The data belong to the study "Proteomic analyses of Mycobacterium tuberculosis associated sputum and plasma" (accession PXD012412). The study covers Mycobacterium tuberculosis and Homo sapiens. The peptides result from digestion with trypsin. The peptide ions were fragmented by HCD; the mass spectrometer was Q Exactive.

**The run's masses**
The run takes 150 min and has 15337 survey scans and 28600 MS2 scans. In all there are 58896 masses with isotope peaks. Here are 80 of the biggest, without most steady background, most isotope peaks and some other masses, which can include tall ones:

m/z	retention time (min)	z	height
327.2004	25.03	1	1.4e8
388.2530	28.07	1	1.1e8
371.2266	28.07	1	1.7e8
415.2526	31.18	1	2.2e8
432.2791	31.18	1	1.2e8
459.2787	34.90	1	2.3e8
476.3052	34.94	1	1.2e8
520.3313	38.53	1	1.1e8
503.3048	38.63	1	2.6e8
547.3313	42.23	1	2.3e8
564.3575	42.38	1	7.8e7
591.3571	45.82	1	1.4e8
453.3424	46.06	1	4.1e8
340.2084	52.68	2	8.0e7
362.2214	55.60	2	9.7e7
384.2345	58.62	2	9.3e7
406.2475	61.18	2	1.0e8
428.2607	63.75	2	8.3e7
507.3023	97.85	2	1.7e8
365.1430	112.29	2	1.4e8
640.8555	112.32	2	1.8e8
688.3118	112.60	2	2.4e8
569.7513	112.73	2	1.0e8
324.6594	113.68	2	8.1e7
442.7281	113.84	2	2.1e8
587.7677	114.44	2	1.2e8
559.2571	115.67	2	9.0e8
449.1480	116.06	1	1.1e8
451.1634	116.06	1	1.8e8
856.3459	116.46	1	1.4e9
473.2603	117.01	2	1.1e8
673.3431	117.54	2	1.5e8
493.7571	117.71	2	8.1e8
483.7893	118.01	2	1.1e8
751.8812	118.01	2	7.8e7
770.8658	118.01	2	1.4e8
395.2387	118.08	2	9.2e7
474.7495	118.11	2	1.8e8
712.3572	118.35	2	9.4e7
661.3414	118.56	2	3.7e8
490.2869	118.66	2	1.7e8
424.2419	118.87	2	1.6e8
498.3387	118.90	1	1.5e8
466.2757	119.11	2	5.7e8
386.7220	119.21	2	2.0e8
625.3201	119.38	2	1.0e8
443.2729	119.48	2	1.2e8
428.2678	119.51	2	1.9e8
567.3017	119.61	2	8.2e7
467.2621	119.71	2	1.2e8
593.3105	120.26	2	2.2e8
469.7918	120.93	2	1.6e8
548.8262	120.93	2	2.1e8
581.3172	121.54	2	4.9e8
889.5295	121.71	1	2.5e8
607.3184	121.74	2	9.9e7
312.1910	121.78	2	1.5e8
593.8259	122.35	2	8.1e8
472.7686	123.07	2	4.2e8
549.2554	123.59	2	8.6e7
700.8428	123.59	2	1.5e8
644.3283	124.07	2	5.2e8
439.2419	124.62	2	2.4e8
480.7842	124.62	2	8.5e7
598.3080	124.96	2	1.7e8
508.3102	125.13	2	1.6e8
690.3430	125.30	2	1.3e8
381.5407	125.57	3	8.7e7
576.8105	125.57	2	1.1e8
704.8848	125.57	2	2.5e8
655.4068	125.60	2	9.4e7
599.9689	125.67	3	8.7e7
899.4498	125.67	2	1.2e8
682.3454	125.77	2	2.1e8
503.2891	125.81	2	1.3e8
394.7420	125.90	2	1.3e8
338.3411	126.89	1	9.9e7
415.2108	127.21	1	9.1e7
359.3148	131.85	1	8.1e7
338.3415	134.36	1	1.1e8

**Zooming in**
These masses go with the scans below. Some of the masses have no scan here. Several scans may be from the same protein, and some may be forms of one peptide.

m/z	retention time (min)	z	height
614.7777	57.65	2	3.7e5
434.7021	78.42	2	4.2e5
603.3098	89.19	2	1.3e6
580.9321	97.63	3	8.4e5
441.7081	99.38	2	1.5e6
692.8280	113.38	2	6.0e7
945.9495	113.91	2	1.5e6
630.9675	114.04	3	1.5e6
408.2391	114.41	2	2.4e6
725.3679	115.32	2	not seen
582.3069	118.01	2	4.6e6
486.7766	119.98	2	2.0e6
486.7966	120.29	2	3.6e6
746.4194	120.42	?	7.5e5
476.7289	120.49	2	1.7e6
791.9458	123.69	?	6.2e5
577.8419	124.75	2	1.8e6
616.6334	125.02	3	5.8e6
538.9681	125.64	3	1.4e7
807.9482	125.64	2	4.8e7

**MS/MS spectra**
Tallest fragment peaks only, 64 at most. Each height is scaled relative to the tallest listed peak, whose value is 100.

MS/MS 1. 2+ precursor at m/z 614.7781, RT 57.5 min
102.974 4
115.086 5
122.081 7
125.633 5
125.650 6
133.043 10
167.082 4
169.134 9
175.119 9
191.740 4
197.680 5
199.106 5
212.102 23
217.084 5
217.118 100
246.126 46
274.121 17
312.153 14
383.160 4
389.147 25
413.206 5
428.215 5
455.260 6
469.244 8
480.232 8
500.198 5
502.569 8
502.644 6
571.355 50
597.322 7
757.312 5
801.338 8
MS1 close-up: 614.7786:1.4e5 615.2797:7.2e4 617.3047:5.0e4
Likeliest peptide: C(+57.02)LDPVDTPNPT 70%; or anything else 30%
Source protein: Antileukoproteinase (SLPI, P03973), if the peptide is right
Matched peaks: y2 at 217.118, y4 at 428.215, b2 at 274.121, b3 at 389.147, b7 at 801.338, y2-H2O at 199.106, a1 at 133.043, a2 at 246.126, internal PN at 212.102, internal DPV at 312.153

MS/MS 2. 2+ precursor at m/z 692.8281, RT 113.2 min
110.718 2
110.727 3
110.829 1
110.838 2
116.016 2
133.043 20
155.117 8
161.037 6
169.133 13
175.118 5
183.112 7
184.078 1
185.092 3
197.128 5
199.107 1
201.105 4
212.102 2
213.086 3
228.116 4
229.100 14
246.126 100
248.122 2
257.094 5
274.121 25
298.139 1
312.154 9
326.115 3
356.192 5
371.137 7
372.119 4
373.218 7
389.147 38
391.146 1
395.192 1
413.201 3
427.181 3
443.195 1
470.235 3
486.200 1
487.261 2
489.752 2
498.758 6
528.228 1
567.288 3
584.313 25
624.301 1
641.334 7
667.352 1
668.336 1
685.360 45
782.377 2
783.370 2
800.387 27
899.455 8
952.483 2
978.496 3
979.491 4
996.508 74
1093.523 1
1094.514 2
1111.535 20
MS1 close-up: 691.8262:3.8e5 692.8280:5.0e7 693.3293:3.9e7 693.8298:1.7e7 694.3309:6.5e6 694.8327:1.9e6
Likeliest peptide: C(+57.02)LDPVDTPNPTR 99%
Source protein: Antileukoproteinase (SLPI, P03973)
Matched peaks: y1 at 175.118, y3 at 373.218, y4 at 487.261, y5 at 584.313, y6 at 685.360, y7 at 800.387, y8 at 899.455, y9 at 996.508, y9++ at 498.758, y10 at 1111.535, b2 at 274.121, b3 at 389.147, b4 at 486.200, y3-NH3 at 356.192, y4-NH3 at 470.235, y5-NH3 at 567.288, y6-H2O at 667.352, y6-NH3 at 668.336, y7-H2O at 782.377, y9-H2O at 978.496, y9-H2O++ at 489.752, y10-H2O at 1093.523, y10-NH3 at 1094.514, b3-H2O at 371.137, a1 at 133.043, a2 at 246.126, internal PV-CO at 169.133, internal DP-CO at 185.092, internal PV at 197.128, internal TP at 199.107, internal PN at 212.102, internal DP at 213.086, internal DPV at 312.154, internal PVDT at 413.201, internal DPVD at 427.181, internal PVDTPN at 624.301

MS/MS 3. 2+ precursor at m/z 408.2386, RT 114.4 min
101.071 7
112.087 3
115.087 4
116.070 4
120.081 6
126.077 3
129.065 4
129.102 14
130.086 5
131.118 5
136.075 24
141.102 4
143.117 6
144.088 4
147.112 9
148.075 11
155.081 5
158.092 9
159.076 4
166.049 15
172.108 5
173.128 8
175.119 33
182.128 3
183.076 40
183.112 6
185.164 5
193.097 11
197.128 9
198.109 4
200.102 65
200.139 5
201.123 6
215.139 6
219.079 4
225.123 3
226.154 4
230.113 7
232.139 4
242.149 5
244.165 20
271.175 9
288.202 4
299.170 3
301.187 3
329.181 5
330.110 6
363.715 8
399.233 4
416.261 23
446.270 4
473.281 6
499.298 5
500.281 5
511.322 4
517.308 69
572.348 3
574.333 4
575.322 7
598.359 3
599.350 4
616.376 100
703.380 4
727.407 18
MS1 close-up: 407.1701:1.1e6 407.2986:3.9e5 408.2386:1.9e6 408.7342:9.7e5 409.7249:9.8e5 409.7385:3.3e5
Likeliest peptide: AQVTGALR 99%
Source protein: Matrix metalloproteinase-9 (MMP9, P14780)
Matched peaks: y1 at 175.119, y2 at 288.202, y4 at 416.261, y5 at 517.308, y6 at 616.376, b2 at 200.102, b3 at 299.170, y1-NH3 at 158.092, y5-H2O at 499.298, y5-NH3 at 500.281, y6-NH3 at 599.350, y7-NH3 at 727.407, y7-H2O++ at 363.715, b2-NH3 at 183.076, a2 at 172.108, a3 at 271.175, parent-H2O++ at 399.233, internal GA at 129.065, internal TG at 159.076, internal VT-CO at 173.128, internal VT-H2O at 183.112, internal VT at 201.123, internal TGA at 230.113, internal GAL at 242.149, internal QVT at 329.181, imm(Q) at 101.071, imm(R-NH3) at 112.087

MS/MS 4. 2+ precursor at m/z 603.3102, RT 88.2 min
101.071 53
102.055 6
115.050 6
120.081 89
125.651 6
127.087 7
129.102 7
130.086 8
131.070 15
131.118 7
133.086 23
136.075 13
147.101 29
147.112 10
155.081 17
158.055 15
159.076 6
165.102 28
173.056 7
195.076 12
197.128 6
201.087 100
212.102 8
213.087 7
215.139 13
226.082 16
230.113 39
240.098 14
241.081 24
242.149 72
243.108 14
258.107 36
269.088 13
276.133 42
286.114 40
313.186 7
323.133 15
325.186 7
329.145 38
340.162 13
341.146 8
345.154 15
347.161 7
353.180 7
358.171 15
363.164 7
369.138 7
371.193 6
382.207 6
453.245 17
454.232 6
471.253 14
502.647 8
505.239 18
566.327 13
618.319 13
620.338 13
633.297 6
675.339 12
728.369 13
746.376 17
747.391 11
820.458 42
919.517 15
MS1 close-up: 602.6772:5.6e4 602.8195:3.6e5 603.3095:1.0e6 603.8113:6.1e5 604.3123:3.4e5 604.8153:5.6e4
Likeliest peptide: FQSAAIGALQEA 99%
Source protein: Histone H3.3 (H3-3A, P84243) (or a close relative)
Matched peaks: y3 at 347.161, b2 at 276.133, b3 at 363.164, b5 at 505.239, b6 at 618.319, b7 at 675.339, b8 at 746.376, y2-H2O at 201.087, y3-H2O at 329.145, b3-H2O at 345.154, b8-H2O at 728.369, internal SAA-H2O at 212.102, internal SAA at 230.113, internal AIG at 242.149, internal ALQ at 313.186, internal LQE-H2O at 353.180, internal QSAA at 358.171, internal LQE at 371.193, imm(Q) at 101.071, imm(E) at 102.055, imm(F) at 120.081

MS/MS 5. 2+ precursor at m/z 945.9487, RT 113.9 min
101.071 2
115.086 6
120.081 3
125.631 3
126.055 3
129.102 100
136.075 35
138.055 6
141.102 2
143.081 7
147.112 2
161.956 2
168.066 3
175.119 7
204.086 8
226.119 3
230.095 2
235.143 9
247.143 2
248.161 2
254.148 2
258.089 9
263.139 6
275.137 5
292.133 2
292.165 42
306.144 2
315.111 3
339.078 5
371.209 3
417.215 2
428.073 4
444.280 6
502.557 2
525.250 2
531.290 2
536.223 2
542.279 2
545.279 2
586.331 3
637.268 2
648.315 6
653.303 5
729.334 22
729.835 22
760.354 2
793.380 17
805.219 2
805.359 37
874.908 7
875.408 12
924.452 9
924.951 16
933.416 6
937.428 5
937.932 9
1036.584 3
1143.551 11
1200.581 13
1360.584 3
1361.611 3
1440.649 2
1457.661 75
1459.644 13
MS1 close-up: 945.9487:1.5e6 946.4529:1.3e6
Likeliest peptide: (+43.01)-VYKPC(+57.02)GPIQPATC(+57.02)NSR 85%; or anything else 15%
Source protein: Mucin-5B (MUC5B, Q9HC84)
Matched peaks: y1 at 175.119, y4 at 536.223, y5 at 637.268, y7 at 805.359, y8 at 933.416, y10 at 1143.551, y11 at 1200.581, y13 at 1457.661, y13++ at 729.334, y14++ at 793.380, y15++ at 874.908, b1 at 143.081, b2 at 306.144, b4 at 531.290, b3-NH3 at 417.215, a1 at 115.086, parent-NH3++ at 937.428, internal QP at 226.119, internal PC(+57.02)-CO at 230.095, internal PC(+57.02) at 258.089, internal YK at 292.165, internal PC(+57.02)G at 315.111, internal PC(+57.02)GPI at 525.250, internal PC(+57.02)GPIQ at 653.303, imm(Q) at 101.071, imm(Y) at 136.075, y13++ isotope at 729.835, y15++ isotope at 875.408, parent-NH3++ isotope at 937.932

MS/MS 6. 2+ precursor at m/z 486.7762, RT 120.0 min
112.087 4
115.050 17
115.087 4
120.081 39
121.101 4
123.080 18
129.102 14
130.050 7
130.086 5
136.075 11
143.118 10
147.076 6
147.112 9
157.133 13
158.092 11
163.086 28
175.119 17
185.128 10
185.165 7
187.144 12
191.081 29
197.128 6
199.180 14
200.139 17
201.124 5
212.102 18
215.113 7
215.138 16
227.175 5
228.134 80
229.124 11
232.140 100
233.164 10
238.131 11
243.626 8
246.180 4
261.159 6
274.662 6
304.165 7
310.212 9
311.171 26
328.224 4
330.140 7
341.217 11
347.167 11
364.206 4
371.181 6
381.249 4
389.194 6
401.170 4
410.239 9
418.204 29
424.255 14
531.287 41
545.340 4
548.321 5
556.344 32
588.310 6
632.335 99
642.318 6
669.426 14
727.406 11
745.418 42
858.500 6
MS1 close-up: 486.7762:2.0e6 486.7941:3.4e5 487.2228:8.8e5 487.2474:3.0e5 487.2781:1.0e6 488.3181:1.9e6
Likeliest peptide: (+43.01)-ALLTLADGR 90%
Source protein: Annexin A3 (ANXA3, P12429)
Matched peaks: y1 at 175.119, y2 at 232.140, y3 at 347.167, y4 at 418.204, y5 at 531.287, y6 at 632.335, y7 at 745.418, y8 at 858.500, b1 at 115.050, b2 at 228.134, b3 at 341.217, y1-NH3 at 158.092, y2-NH3 at 215.113, y3-NH3 at 330.140, y7-H2O at 727.406, y7-H2O++ at 364.206, b4-H2O at 424.255, a2 at 200.139, internal LA-CO at 157.133, internal LA at 185.128, internal LT-CO at 187.144, internal LT-H2O at 197.128, internal LL-CO at 199.180, internal LT at 215.138, internal LL at 227.175, internal LLT-H2O at 310.212, internal LLT at 328.224, imm(R-NH3) at 112.087

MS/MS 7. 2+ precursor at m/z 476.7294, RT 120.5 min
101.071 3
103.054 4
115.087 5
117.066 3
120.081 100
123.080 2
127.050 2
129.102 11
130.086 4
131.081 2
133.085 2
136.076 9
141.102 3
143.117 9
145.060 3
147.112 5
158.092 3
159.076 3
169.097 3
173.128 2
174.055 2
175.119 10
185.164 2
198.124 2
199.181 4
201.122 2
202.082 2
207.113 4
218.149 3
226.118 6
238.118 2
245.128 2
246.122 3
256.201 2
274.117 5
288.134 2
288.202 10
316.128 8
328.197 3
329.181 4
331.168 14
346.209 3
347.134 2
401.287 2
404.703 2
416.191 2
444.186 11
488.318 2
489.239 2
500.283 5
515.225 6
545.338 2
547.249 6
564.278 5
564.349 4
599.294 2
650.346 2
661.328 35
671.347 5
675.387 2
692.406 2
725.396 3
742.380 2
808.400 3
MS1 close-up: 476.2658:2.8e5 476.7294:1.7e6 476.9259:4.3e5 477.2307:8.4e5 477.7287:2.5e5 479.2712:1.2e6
Likeliest peptide: GSFPW(+31.99)QAK 90%
Source protein: Haptoglobin (HP, P00738) (or a close relative)
Matched peaks: y1 at 147.112, y2 at 218.149, y3 at 346.209, y4 at 564.278, y5 at 661.328, y5++ at 331.168, y6 at 808.400, y6++ at 404.703, b2 at 145.060, y1-H2O at 129.102, y1-NH3 at 130.086, y2-NH3 at 201.122, y3-H2O at 328.197, y3-NH3 at 329.181, y4-NH3 at 547.249, b2-H2O at 127.050, b3-H2O at 274.117, a2 at 117.066, internal FP at 245.128, internal PW(+31.99)-CO at 288.134, internal PW(+31.99) at 316.128, internal W(+31.99)Q at 347.134, internal PW(+31.99)Q at 444.186, internal PW(+31.99)QA at 515.225, imm(Q) at 101.071, imm(F) at 120.081

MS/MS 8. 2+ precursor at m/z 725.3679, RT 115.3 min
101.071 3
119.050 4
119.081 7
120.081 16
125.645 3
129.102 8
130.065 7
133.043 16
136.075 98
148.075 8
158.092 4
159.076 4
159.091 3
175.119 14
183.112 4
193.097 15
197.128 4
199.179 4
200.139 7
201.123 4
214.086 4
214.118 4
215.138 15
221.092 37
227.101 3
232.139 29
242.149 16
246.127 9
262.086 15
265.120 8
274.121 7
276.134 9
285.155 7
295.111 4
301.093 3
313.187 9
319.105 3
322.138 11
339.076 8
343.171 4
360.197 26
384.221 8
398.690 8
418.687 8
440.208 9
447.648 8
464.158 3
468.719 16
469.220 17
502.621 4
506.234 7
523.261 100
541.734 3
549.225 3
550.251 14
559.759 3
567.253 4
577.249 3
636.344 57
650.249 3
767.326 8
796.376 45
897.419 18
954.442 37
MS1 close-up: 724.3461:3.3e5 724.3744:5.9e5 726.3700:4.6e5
Likeliest peptide: AAVAAVLSPEEFM(+15.99)V 45%; or anything else 55%
Source protein: BPI fold-containing family B member 1 (BPIFB1, Q8TDL5), if the peptide is right
Matched peaks: y2 at 265.120, y6 at 767.326, b3 at 242.149, b4 at 313.187, b5 at 384.221, y2-CH4SO at 201.123, imm(F) at 120.081

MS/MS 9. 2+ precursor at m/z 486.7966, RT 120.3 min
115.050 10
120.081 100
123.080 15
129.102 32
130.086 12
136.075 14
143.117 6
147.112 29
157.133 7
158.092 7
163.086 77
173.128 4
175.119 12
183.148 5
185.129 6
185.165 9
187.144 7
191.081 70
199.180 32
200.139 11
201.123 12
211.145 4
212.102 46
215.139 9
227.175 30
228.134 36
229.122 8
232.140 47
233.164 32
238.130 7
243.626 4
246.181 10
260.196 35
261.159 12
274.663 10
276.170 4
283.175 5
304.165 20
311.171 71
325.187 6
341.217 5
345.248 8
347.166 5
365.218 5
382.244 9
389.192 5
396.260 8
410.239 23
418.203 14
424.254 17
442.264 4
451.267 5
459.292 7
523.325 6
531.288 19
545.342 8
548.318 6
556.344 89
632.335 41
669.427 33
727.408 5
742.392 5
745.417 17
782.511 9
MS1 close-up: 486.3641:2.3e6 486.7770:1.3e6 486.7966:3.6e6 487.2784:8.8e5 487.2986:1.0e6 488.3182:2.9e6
Likeliest peptide: (+43.01)-FIIPNVVK 90%
Source protein: L-lactate dehydrogenase A chain (LDHA, P00338)
Matched peaks: y1 at 147.112, y2 at 246.181, y3 at 345.248, y4 at 459.292, y5 at 556.344, y6 at 669.427, y7 at 782.511, b1 at 191.081, b2 at 304.165, b6 at 727.408, y1-H2O at 129.102, y1-NH3 at 130.086, y4-NH3 at 442.264, a1 at 163.086, a2 at 276.170, internal PNV at 311.171, internal IPN at 325.187, internal PNVV at 410.239, internal IPNV at 424.254, imm(F) at 120.081

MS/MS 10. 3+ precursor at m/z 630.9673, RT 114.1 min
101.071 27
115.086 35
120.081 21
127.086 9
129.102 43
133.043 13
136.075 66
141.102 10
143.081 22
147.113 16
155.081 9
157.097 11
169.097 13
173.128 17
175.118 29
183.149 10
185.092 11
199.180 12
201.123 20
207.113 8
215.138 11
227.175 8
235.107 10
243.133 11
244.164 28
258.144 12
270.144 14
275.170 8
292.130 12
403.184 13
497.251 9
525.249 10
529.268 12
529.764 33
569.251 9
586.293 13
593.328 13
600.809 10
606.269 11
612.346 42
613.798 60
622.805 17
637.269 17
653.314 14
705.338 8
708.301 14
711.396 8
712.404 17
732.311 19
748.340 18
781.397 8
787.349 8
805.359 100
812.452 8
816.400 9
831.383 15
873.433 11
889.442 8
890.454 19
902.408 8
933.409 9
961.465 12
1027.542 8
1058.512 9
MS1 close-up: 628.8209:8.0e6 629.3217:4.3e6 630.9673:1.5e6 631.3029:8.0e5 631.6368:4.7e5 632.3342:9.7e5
Likeliest peptide: (+43.01)-VYKPC(+57.02)GPIQPATC(+57.02)NSR 35%; or anything else 65%
Source protein: Mucin-5B (MUC5B, Q9HC84), if the peptide is right
Matched peaks: y1 at 175.118, y5 at 637.269, y6 at 708.301, y7 at 805.359, y7++ at 403.184, y8 at 933.409, b1 at 143.081, b6 at 748.340, y7-H2O at 787.349, a1 at 115.086, internal PAT at 270.144, internal PC(+57.02)GPI at 525.249, imm(Q) at 101.071, imm(C(cam)) at 133.043, imm(Y) at 136.075

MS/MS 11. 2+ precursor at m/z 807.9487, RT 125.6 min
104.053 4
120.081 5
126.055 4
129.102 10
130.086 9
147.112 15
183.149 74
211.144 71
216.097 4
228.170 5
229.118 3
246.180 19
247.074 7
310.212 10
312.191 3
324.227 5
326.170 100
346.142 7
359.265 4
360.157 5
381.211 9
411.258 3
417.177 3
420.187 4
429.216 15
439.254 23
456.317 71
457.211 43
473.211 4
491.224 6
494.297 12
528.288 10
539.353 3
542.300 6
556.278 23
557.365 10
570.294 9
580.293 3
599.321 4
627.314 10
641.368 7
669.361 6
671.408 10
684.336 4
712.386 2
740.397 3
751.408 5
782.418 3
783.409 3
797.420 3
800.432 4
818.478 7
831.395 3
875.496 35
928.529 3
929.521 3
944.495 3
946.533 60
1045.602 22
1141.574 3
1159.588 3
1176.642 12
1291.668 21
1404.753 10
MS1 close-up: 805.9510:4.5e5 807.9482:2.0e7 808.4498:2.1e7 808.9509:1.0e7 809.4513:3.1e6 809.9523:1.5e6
Likeliest peptide: IPLDMVAGFNTPLVK 99%
Source protein: BPI fold-containing family B member 1 (BPIFB1, Q8TDL5)
Matched peaks: y1 at 147.112, y2 at 246.180, y3 at 359.265, y4 at 456.317, y5 at 557.365, y6 at 671.408, y7 at 818.478, y8 at 875.496, y9 at 946.533, y10 at 1045.602, y11 at 1176.642, y12 at 1291.668, y13 at 1404.753, y14++ at 751.408, b2 at 211.144, b3 at 324.227, b4 at 439.254, b5 at 570.294, b6 at 669.361, b7 at 740.397, b8 at 797.420, b9 at 944.495, b11 at 1159.588, y1-H2O at 129.102, y1-NH3 at 130.086, y2-H2O at 228.170, y5-H2O at 539.353, y9-H2O at 928.529, b11-H2O at 1141.574, a2 at 183.149, a4 at 411.258, a5 at 542.300, a6 at 641.368, internal NT at 216.097, internal LD at 229.118, internal DM at 247.074, internal PLV at 310.212, internal TPL at 312.191, internal PLD at 326.170, internal DMV at 346.142, internal LDM at 360.157, internal DMVA at 417.177, internal GFNT at 420.187, internal PLDM at 457.211, internal PLDMV at 556.278, internal PLDMVA at 627.314, imm(M) at 104.053, imm(F) at 120.081

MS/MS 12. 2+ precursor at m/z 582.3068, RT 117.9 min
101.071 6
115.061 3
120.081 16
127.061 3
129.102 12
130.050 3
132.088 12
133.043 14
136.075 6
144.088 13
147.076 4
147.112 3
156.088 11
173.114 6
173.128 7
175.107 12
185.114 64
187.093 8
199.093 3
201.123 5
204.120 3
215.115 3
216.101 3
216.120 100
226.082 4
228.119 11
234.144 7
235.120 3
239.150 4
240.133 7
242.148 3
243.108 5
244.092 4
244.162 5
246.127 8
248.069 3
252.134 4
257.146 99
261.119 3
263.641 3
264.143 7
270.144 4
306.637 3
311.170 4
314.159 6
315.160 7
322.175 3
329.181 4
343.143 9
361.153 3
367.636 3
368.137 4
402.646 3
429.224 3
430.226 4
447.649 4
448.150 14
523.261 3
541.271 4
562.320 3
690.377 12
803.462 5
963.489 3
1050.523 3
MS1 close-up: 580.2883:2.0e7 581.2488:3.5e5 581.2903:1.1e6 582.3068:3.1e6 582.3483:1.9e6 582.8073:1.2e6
Likeliest peptide: LSC(+57.02)LGASLQKS 90%
Source protein: Mucin-5B (MUC5B, Q9HC84)
Matched peaks: y2 at 234.144, y5 at 562.320, y7 at 690.377, y8 at 803.462, y9 at 963.489, y10 at 1050.523, b2 at 201.123, b3 at 361.153, b3-H2O at 343.143, a2 at 173.128, imm(Q) at 101.071, imm(C(cam)) at 133.043

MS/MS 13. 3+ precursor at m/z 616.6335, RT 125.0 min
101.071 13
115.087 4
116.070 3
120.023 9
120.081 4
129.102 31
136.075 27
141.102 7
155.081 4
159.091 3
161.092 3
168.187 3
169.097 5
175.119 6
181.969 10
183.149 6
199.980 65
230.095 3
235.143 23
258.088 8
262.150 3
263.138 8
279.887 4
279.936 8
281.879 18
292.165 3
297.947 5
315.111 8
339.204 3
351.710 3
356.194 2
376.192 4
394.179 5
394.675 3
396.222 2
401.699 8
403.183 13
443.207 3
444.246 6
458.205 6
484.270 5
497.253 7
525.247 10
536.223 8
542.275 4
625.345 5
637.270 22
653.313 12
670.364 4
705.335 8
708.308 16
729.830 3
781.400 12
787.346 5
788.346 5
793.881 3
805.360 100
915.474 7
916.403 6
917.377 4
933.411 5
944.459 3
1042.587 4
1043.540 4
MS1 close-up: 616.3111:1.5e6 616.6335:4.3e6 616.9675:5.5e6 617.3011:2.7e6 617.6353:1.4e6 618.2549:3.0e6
Compared with scan 5, this peptide measures about 43.00 Da lighter. The peaks in common include scan 5's y1, y4, y5, y7 and y8. Moved by the same mass: scan 5's b2 to 263.138.
Likeliest peptide: VYKPC(+57.02)GPIQPATC(+57.02)NSR 99%
Source protein: Mucin-5B (MUC5B, Q9HC84)
Matched peaks: y1 at 175.119, y2 at 262.150, y3 at 376.192, y4 at 536.223, y5 at 637.270, y6 at 708.308, y7 at 805.360, y7++ at 403.183, y8 at 933.411, b2 at 263.138, b6 at 705.335, b7++ at 401.699, b8 at 915.474, b9 at 1043.540, b14++ at 793.881, y7-H2O at 787.346, y7-H2O++ at 394.179, y8-H2O++ at 458.205, a2 at 235.143, internal PA-CO at 141.102, internal GP at 155.081, internal PA at 169.097, internal PC(+57.02)-CO at 230.095, internal PC(+57.02) at 258.088, internal YK at 292.165, internal PC(+57.02)G at 315.111, internal PIQ at 339.204, internal GPIQ at 396.222, internal KPC(+57.02)G at 443.207, internal PC(+57.02)GPI at 525.247, imm(Q) at 101.071, imm(Y) at 136.075

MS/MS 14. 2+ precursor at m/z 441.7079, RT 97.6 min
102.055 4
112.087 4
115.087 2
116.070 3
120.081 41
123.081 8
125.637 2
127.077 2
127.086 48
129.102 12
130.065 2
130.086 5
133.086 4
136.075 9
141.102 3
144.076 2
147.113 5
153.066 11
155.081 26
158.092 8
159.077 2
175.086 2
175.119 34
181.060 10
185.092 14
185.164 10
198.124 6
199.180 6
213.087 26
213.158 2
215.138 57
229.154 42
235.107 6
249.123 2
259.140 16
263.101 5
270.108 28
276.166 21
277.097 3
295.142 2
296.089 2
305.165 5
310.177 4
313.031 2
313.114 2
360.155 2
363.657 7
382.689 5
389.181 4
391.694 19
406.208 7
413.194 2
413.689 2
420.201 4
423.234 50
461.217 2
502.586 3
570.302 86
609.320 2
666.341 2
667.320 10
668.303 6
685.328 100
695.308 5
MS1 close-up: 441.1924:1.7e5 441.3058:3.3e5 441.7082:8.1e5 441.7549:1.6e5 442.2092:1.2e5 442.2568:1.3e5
Likeliest peptide: (+43.01)-GPDFFTR 85%; or anything else 15%
Source protein: Azurocidin (AZU1, P20160)
Matched peaks: y1 at 175.119, y2 at 276.166, y3 at 423.234, y4 at 570.302, y5 at 685.328, y6++ at 391.694, b3 at 313.114, y1-NH3 at 158.092, y2-NH3 at 259.140, y3-NH3 at 406.208, y5-H2O at 667.320, y5-NH3 at 668.303, y6-H2O++ at 382.689, internal PD-CO at 185.092, internal PD at 213.087, internal DF-CO at 235.107, internal FT at 249.123, internal DF at 263.101, internal FF at 295.142, internal PDF at 360.155, imm(R-NH3) at 112.087, imm(F) at 120.081

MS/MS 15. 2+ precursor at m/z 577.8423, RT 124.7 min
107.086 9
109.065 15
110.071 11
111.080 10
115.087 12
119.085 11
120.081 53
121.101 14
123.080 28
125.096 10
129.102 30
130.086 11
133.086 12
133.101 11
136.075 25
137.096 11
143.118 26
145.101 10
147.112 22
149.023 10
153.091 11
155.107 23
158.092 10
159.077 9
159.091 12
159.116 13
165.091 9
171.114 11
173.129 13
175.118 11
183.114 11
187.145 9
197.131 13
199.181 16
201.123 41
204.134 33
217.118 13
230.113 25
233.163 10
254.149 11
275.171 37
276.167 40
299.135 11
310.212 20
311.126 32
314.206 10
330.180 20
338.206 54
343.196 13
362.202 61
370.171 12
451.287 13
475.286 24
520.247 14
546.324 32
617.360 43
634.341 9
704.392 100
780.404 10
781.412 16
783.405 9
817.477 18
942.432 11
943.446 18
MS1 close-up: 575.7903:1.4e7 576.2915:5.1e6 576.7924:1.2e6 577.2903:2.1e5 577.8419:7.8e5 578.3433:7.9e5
Likeliest peptide: (-17.03)-QLLLSAALSAGK 99%
Source protein: Chitinase-3-like protein 1 (CHI3L1, P36222)
Matched peaks: y1 at 147.112, y2 at 204.134, y3 at 275.171, y4 at 362.202, y5 at 475.286, y6 at 546.324, y7 at 617.360, y8 at 704.392, y9 at 817.477, b3 at 338.206, b4 at 451.287, y1-H2O at 129.102, y1-NH3 at 130.086, a2 at 197.131, a3 at 310.212, internal SAA at 230.113, internal LLS at 314.206, internal LSAA at 343.196

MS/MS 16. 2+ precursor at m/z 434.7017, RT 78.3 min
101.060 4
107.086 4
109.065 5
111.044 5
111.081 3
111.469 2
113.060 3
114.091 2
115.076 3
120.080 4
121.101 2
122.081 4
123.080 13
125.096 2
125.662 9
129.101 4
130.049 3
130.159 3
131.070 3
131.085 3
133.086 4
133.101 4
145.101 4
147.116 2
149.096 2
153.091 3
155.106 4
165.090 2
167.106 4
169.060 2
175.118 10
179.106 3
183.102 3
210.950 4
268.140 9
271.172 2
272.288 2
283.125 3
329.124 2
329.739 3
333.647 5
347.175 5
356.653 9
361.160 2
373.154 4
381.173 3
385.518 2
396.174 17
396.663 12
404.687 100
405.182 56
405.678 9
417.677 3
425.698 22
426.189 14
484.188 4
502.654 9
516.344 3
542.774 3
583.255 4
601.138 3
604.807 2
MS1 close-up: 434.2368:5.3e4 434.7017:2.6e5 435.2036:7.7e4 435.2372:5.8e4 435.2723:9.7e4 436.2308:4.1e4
Likeliest peptide: no confident match

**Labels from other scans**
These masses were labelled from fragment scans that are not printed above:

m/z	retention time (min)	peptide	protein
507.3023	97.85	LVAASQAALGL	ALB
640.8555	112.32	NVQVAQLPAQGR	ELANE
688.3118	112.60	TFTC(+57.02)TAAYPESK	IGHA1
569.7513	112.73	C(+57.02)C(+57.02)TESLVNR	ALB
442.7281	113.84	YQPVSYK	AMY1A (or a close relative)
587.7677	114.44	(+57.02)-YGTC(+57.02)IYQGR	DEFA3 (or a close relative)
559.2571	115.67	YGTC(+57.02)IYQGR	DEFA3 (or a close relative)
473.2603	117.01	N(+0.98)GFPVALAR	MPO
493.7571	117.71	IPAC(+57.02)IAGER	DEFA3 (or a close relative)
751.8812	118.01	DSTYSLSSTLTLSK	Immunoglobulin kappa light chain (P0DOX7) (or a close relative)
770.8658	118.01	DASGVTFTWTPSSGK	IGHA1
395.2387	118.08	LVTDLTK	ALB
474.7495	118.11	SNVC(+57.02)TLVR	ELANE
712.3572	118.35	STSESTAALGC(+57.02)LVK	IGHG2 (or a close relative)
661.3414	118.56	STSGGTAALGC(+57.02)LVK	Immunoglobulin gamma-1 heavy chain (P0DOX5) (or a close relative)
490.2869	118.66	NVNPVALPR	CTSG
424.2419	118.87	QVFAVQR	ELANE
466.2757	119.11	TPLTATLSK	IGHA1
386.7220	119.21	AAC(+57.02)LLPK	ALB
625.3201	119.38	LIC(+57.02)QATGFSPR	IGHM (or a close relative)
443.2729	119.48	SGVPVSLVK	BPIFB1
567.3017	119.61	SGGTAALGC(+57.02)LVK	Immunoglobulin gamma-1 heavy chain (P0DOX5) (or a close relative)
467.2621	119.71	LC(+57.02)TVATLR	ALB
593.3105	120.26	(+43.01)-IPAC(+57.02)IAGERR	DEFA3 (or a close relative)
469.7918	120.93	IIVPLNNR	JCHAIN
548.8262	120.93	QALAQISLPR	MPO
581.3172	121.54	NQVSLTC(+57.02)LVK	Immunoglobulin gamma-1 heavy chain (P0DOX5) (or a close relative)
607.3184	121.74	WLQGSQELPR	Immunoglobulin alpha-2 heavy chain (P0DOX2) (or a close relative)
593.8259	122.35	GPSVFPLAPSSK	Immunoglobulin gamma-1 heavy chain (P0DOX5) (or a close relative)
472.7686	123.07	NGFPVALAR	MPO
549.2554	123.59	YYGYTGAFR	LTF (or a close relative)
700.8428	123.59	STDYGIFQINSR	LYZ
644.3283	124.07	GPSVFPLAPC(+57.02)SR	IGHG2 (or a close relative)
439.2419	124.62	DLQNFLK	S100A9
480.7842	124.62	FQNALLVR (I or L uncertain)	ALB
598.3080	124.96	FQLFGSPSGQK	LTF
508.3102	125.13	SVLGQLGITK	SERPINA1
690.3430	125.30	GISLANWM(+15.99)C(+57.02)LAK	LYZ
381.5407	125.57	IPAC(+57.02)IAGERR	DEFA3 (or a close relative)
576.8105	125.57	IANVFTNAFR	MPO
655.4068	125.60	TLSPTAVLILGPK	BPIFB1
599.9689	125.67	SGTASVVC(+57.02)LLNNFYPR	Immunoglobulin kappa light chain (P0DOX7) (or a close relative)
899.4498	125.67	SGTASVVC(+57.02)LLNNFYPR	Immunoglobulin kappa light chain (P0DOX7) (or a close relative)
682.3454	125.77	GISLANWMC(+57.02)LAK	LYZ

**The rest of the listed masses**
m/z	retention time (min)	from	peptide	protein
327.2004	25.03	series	probably a PEG-type polymer or detergent, one of a series 44.026 Da apart in neutral mass	-
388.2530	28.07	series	probably a PEG-type polymer or detergent, one of a series 44.026 Da apart in neutral mass	-
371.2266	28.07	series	probably a PEG-type polymer or detergent, one of a series 44.026 Da apart in neutral mass	-
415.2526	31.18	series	probably a PEG-type polymer or detergent, one of a series 44.026 Da apart in neutral mass	-
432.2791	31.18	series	probably a PEG-type polymer or detergent, one of a series 44.026 Da apart in neutral mass	-
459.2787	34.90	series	probably a PEG-type polymer or detergent, one of a series 44.026 Da apart in neutral mass	-
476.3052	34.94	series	probably a PEG-type polymer or detergent, one of a series 44.026 Da apart in neutral mass	-
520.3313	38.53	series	probably a PEG-type polymer or detergent, one of a series 44.026 Da apart in neutral mass	-
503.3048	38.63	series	probably a PEG-type polymer or detergent, one of a series 44.026 Da apart in neutral mass	-
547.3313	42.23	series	probably a PEG-type polymer or detergent, one of a series 44.026 Da apart in neutral mass	-
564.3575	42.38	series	probably a PEG-type polymer or detergent, one of a series 44.026 Da apart in neutral mass	-
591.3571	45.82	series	probably a PEG-type polymer or detergent, one of a series 44.026 Da apart in neutral mass	-
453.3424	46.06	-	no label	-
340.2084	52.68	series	probably a PEG-type polymer or detergent, one of a series 44.026 Da apart in neutral mass	-
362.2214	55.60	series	probably a PEG-type polymer or detergent, one of a series 44.026 Da apart in neutral mass	-
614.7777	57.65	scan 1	C(+57.02)LDPVDTPNPT (uncertain)	SLPI, if the peptide is right
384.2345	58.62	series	probably a PEG-type polymer or detergent, one of a series 44.026 Da apart in neutral mass	-
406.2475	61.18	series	probably a PEG-type polymer or detergent, one of a series 44.026 Da apart in neutral mass	-
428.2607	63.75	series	probably a PEG-type polymer or detergent, one of a series 44.026 Da apart in neutral mass	-
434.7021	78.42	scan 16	no label	-
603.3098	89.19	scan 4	FQSAAIGALQEA	H3-3A (or a close relative)
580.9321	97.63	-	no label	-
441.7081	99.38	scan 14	(+43.01)-GPDFFTR	AZU1
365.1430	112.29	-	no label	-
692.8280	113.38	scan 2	C(+57.02)LDPVDTPNPTR	SLPI
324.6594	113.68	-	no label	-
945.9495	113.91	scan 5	(+43.01)-VYKPC(+57.02)GPIQPATC(+57.02)NSR	MUC5B
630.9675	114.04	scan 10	(+43.01)-VYKPC(+57.02)GPIQPATC(+57.02)NSR (only a guess)	MUC5B, if the peptide is right
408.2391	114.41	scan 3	AQVTGALR	MMP9
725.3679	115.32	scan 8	AAVAAVLSPEEFM(+15.99)V (only a guess)	BPIFB1, if the peptide is right
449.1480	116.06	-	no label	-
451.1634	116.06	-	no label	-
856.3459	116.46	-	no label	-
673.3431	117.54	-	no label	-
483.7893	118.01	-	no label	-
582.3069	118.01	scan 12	LSC(+57.02)LGASLQKS	MUC5B
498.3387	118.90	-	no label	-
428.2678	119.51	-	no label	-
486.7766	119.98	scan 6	(+43.01)-ALLTLADGR	ANXA3
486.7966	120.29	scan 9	(+43.01)-FIIPNVVK	LDHA
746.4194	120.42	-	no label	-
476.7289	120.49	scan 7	GSFPW(+31.99)QAK	HP (or a close relative)
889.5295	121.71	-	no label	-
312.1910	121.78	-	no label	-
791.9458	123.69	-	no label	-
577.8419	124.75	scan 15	(-17.03)-QLLLSAALSAGK	CHI3L1
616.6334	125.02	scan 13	VYKPC(+57.02)GPIQPATC(+57.02)NSR	MUC5B
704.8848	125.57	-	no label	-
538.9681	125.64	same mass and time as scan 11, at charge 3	IPLDMVAGFNTPLVK	BPIFB1
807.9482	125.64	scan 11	IPLDMVAGFNTPLVK	BPIFB1
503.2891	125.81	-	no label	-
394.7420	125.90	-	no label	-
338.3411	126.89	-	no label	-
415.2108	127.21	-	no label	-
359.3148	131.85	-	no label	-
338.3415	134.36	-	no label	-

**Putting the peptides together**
- Scans 5, 12 and 13: 2 peptides of Mucin-5B (MUC5B, Q9HC84). These scans cover residues 781-791 and 5364-5379 of its 5762 residues. Scan 10 may belong here too.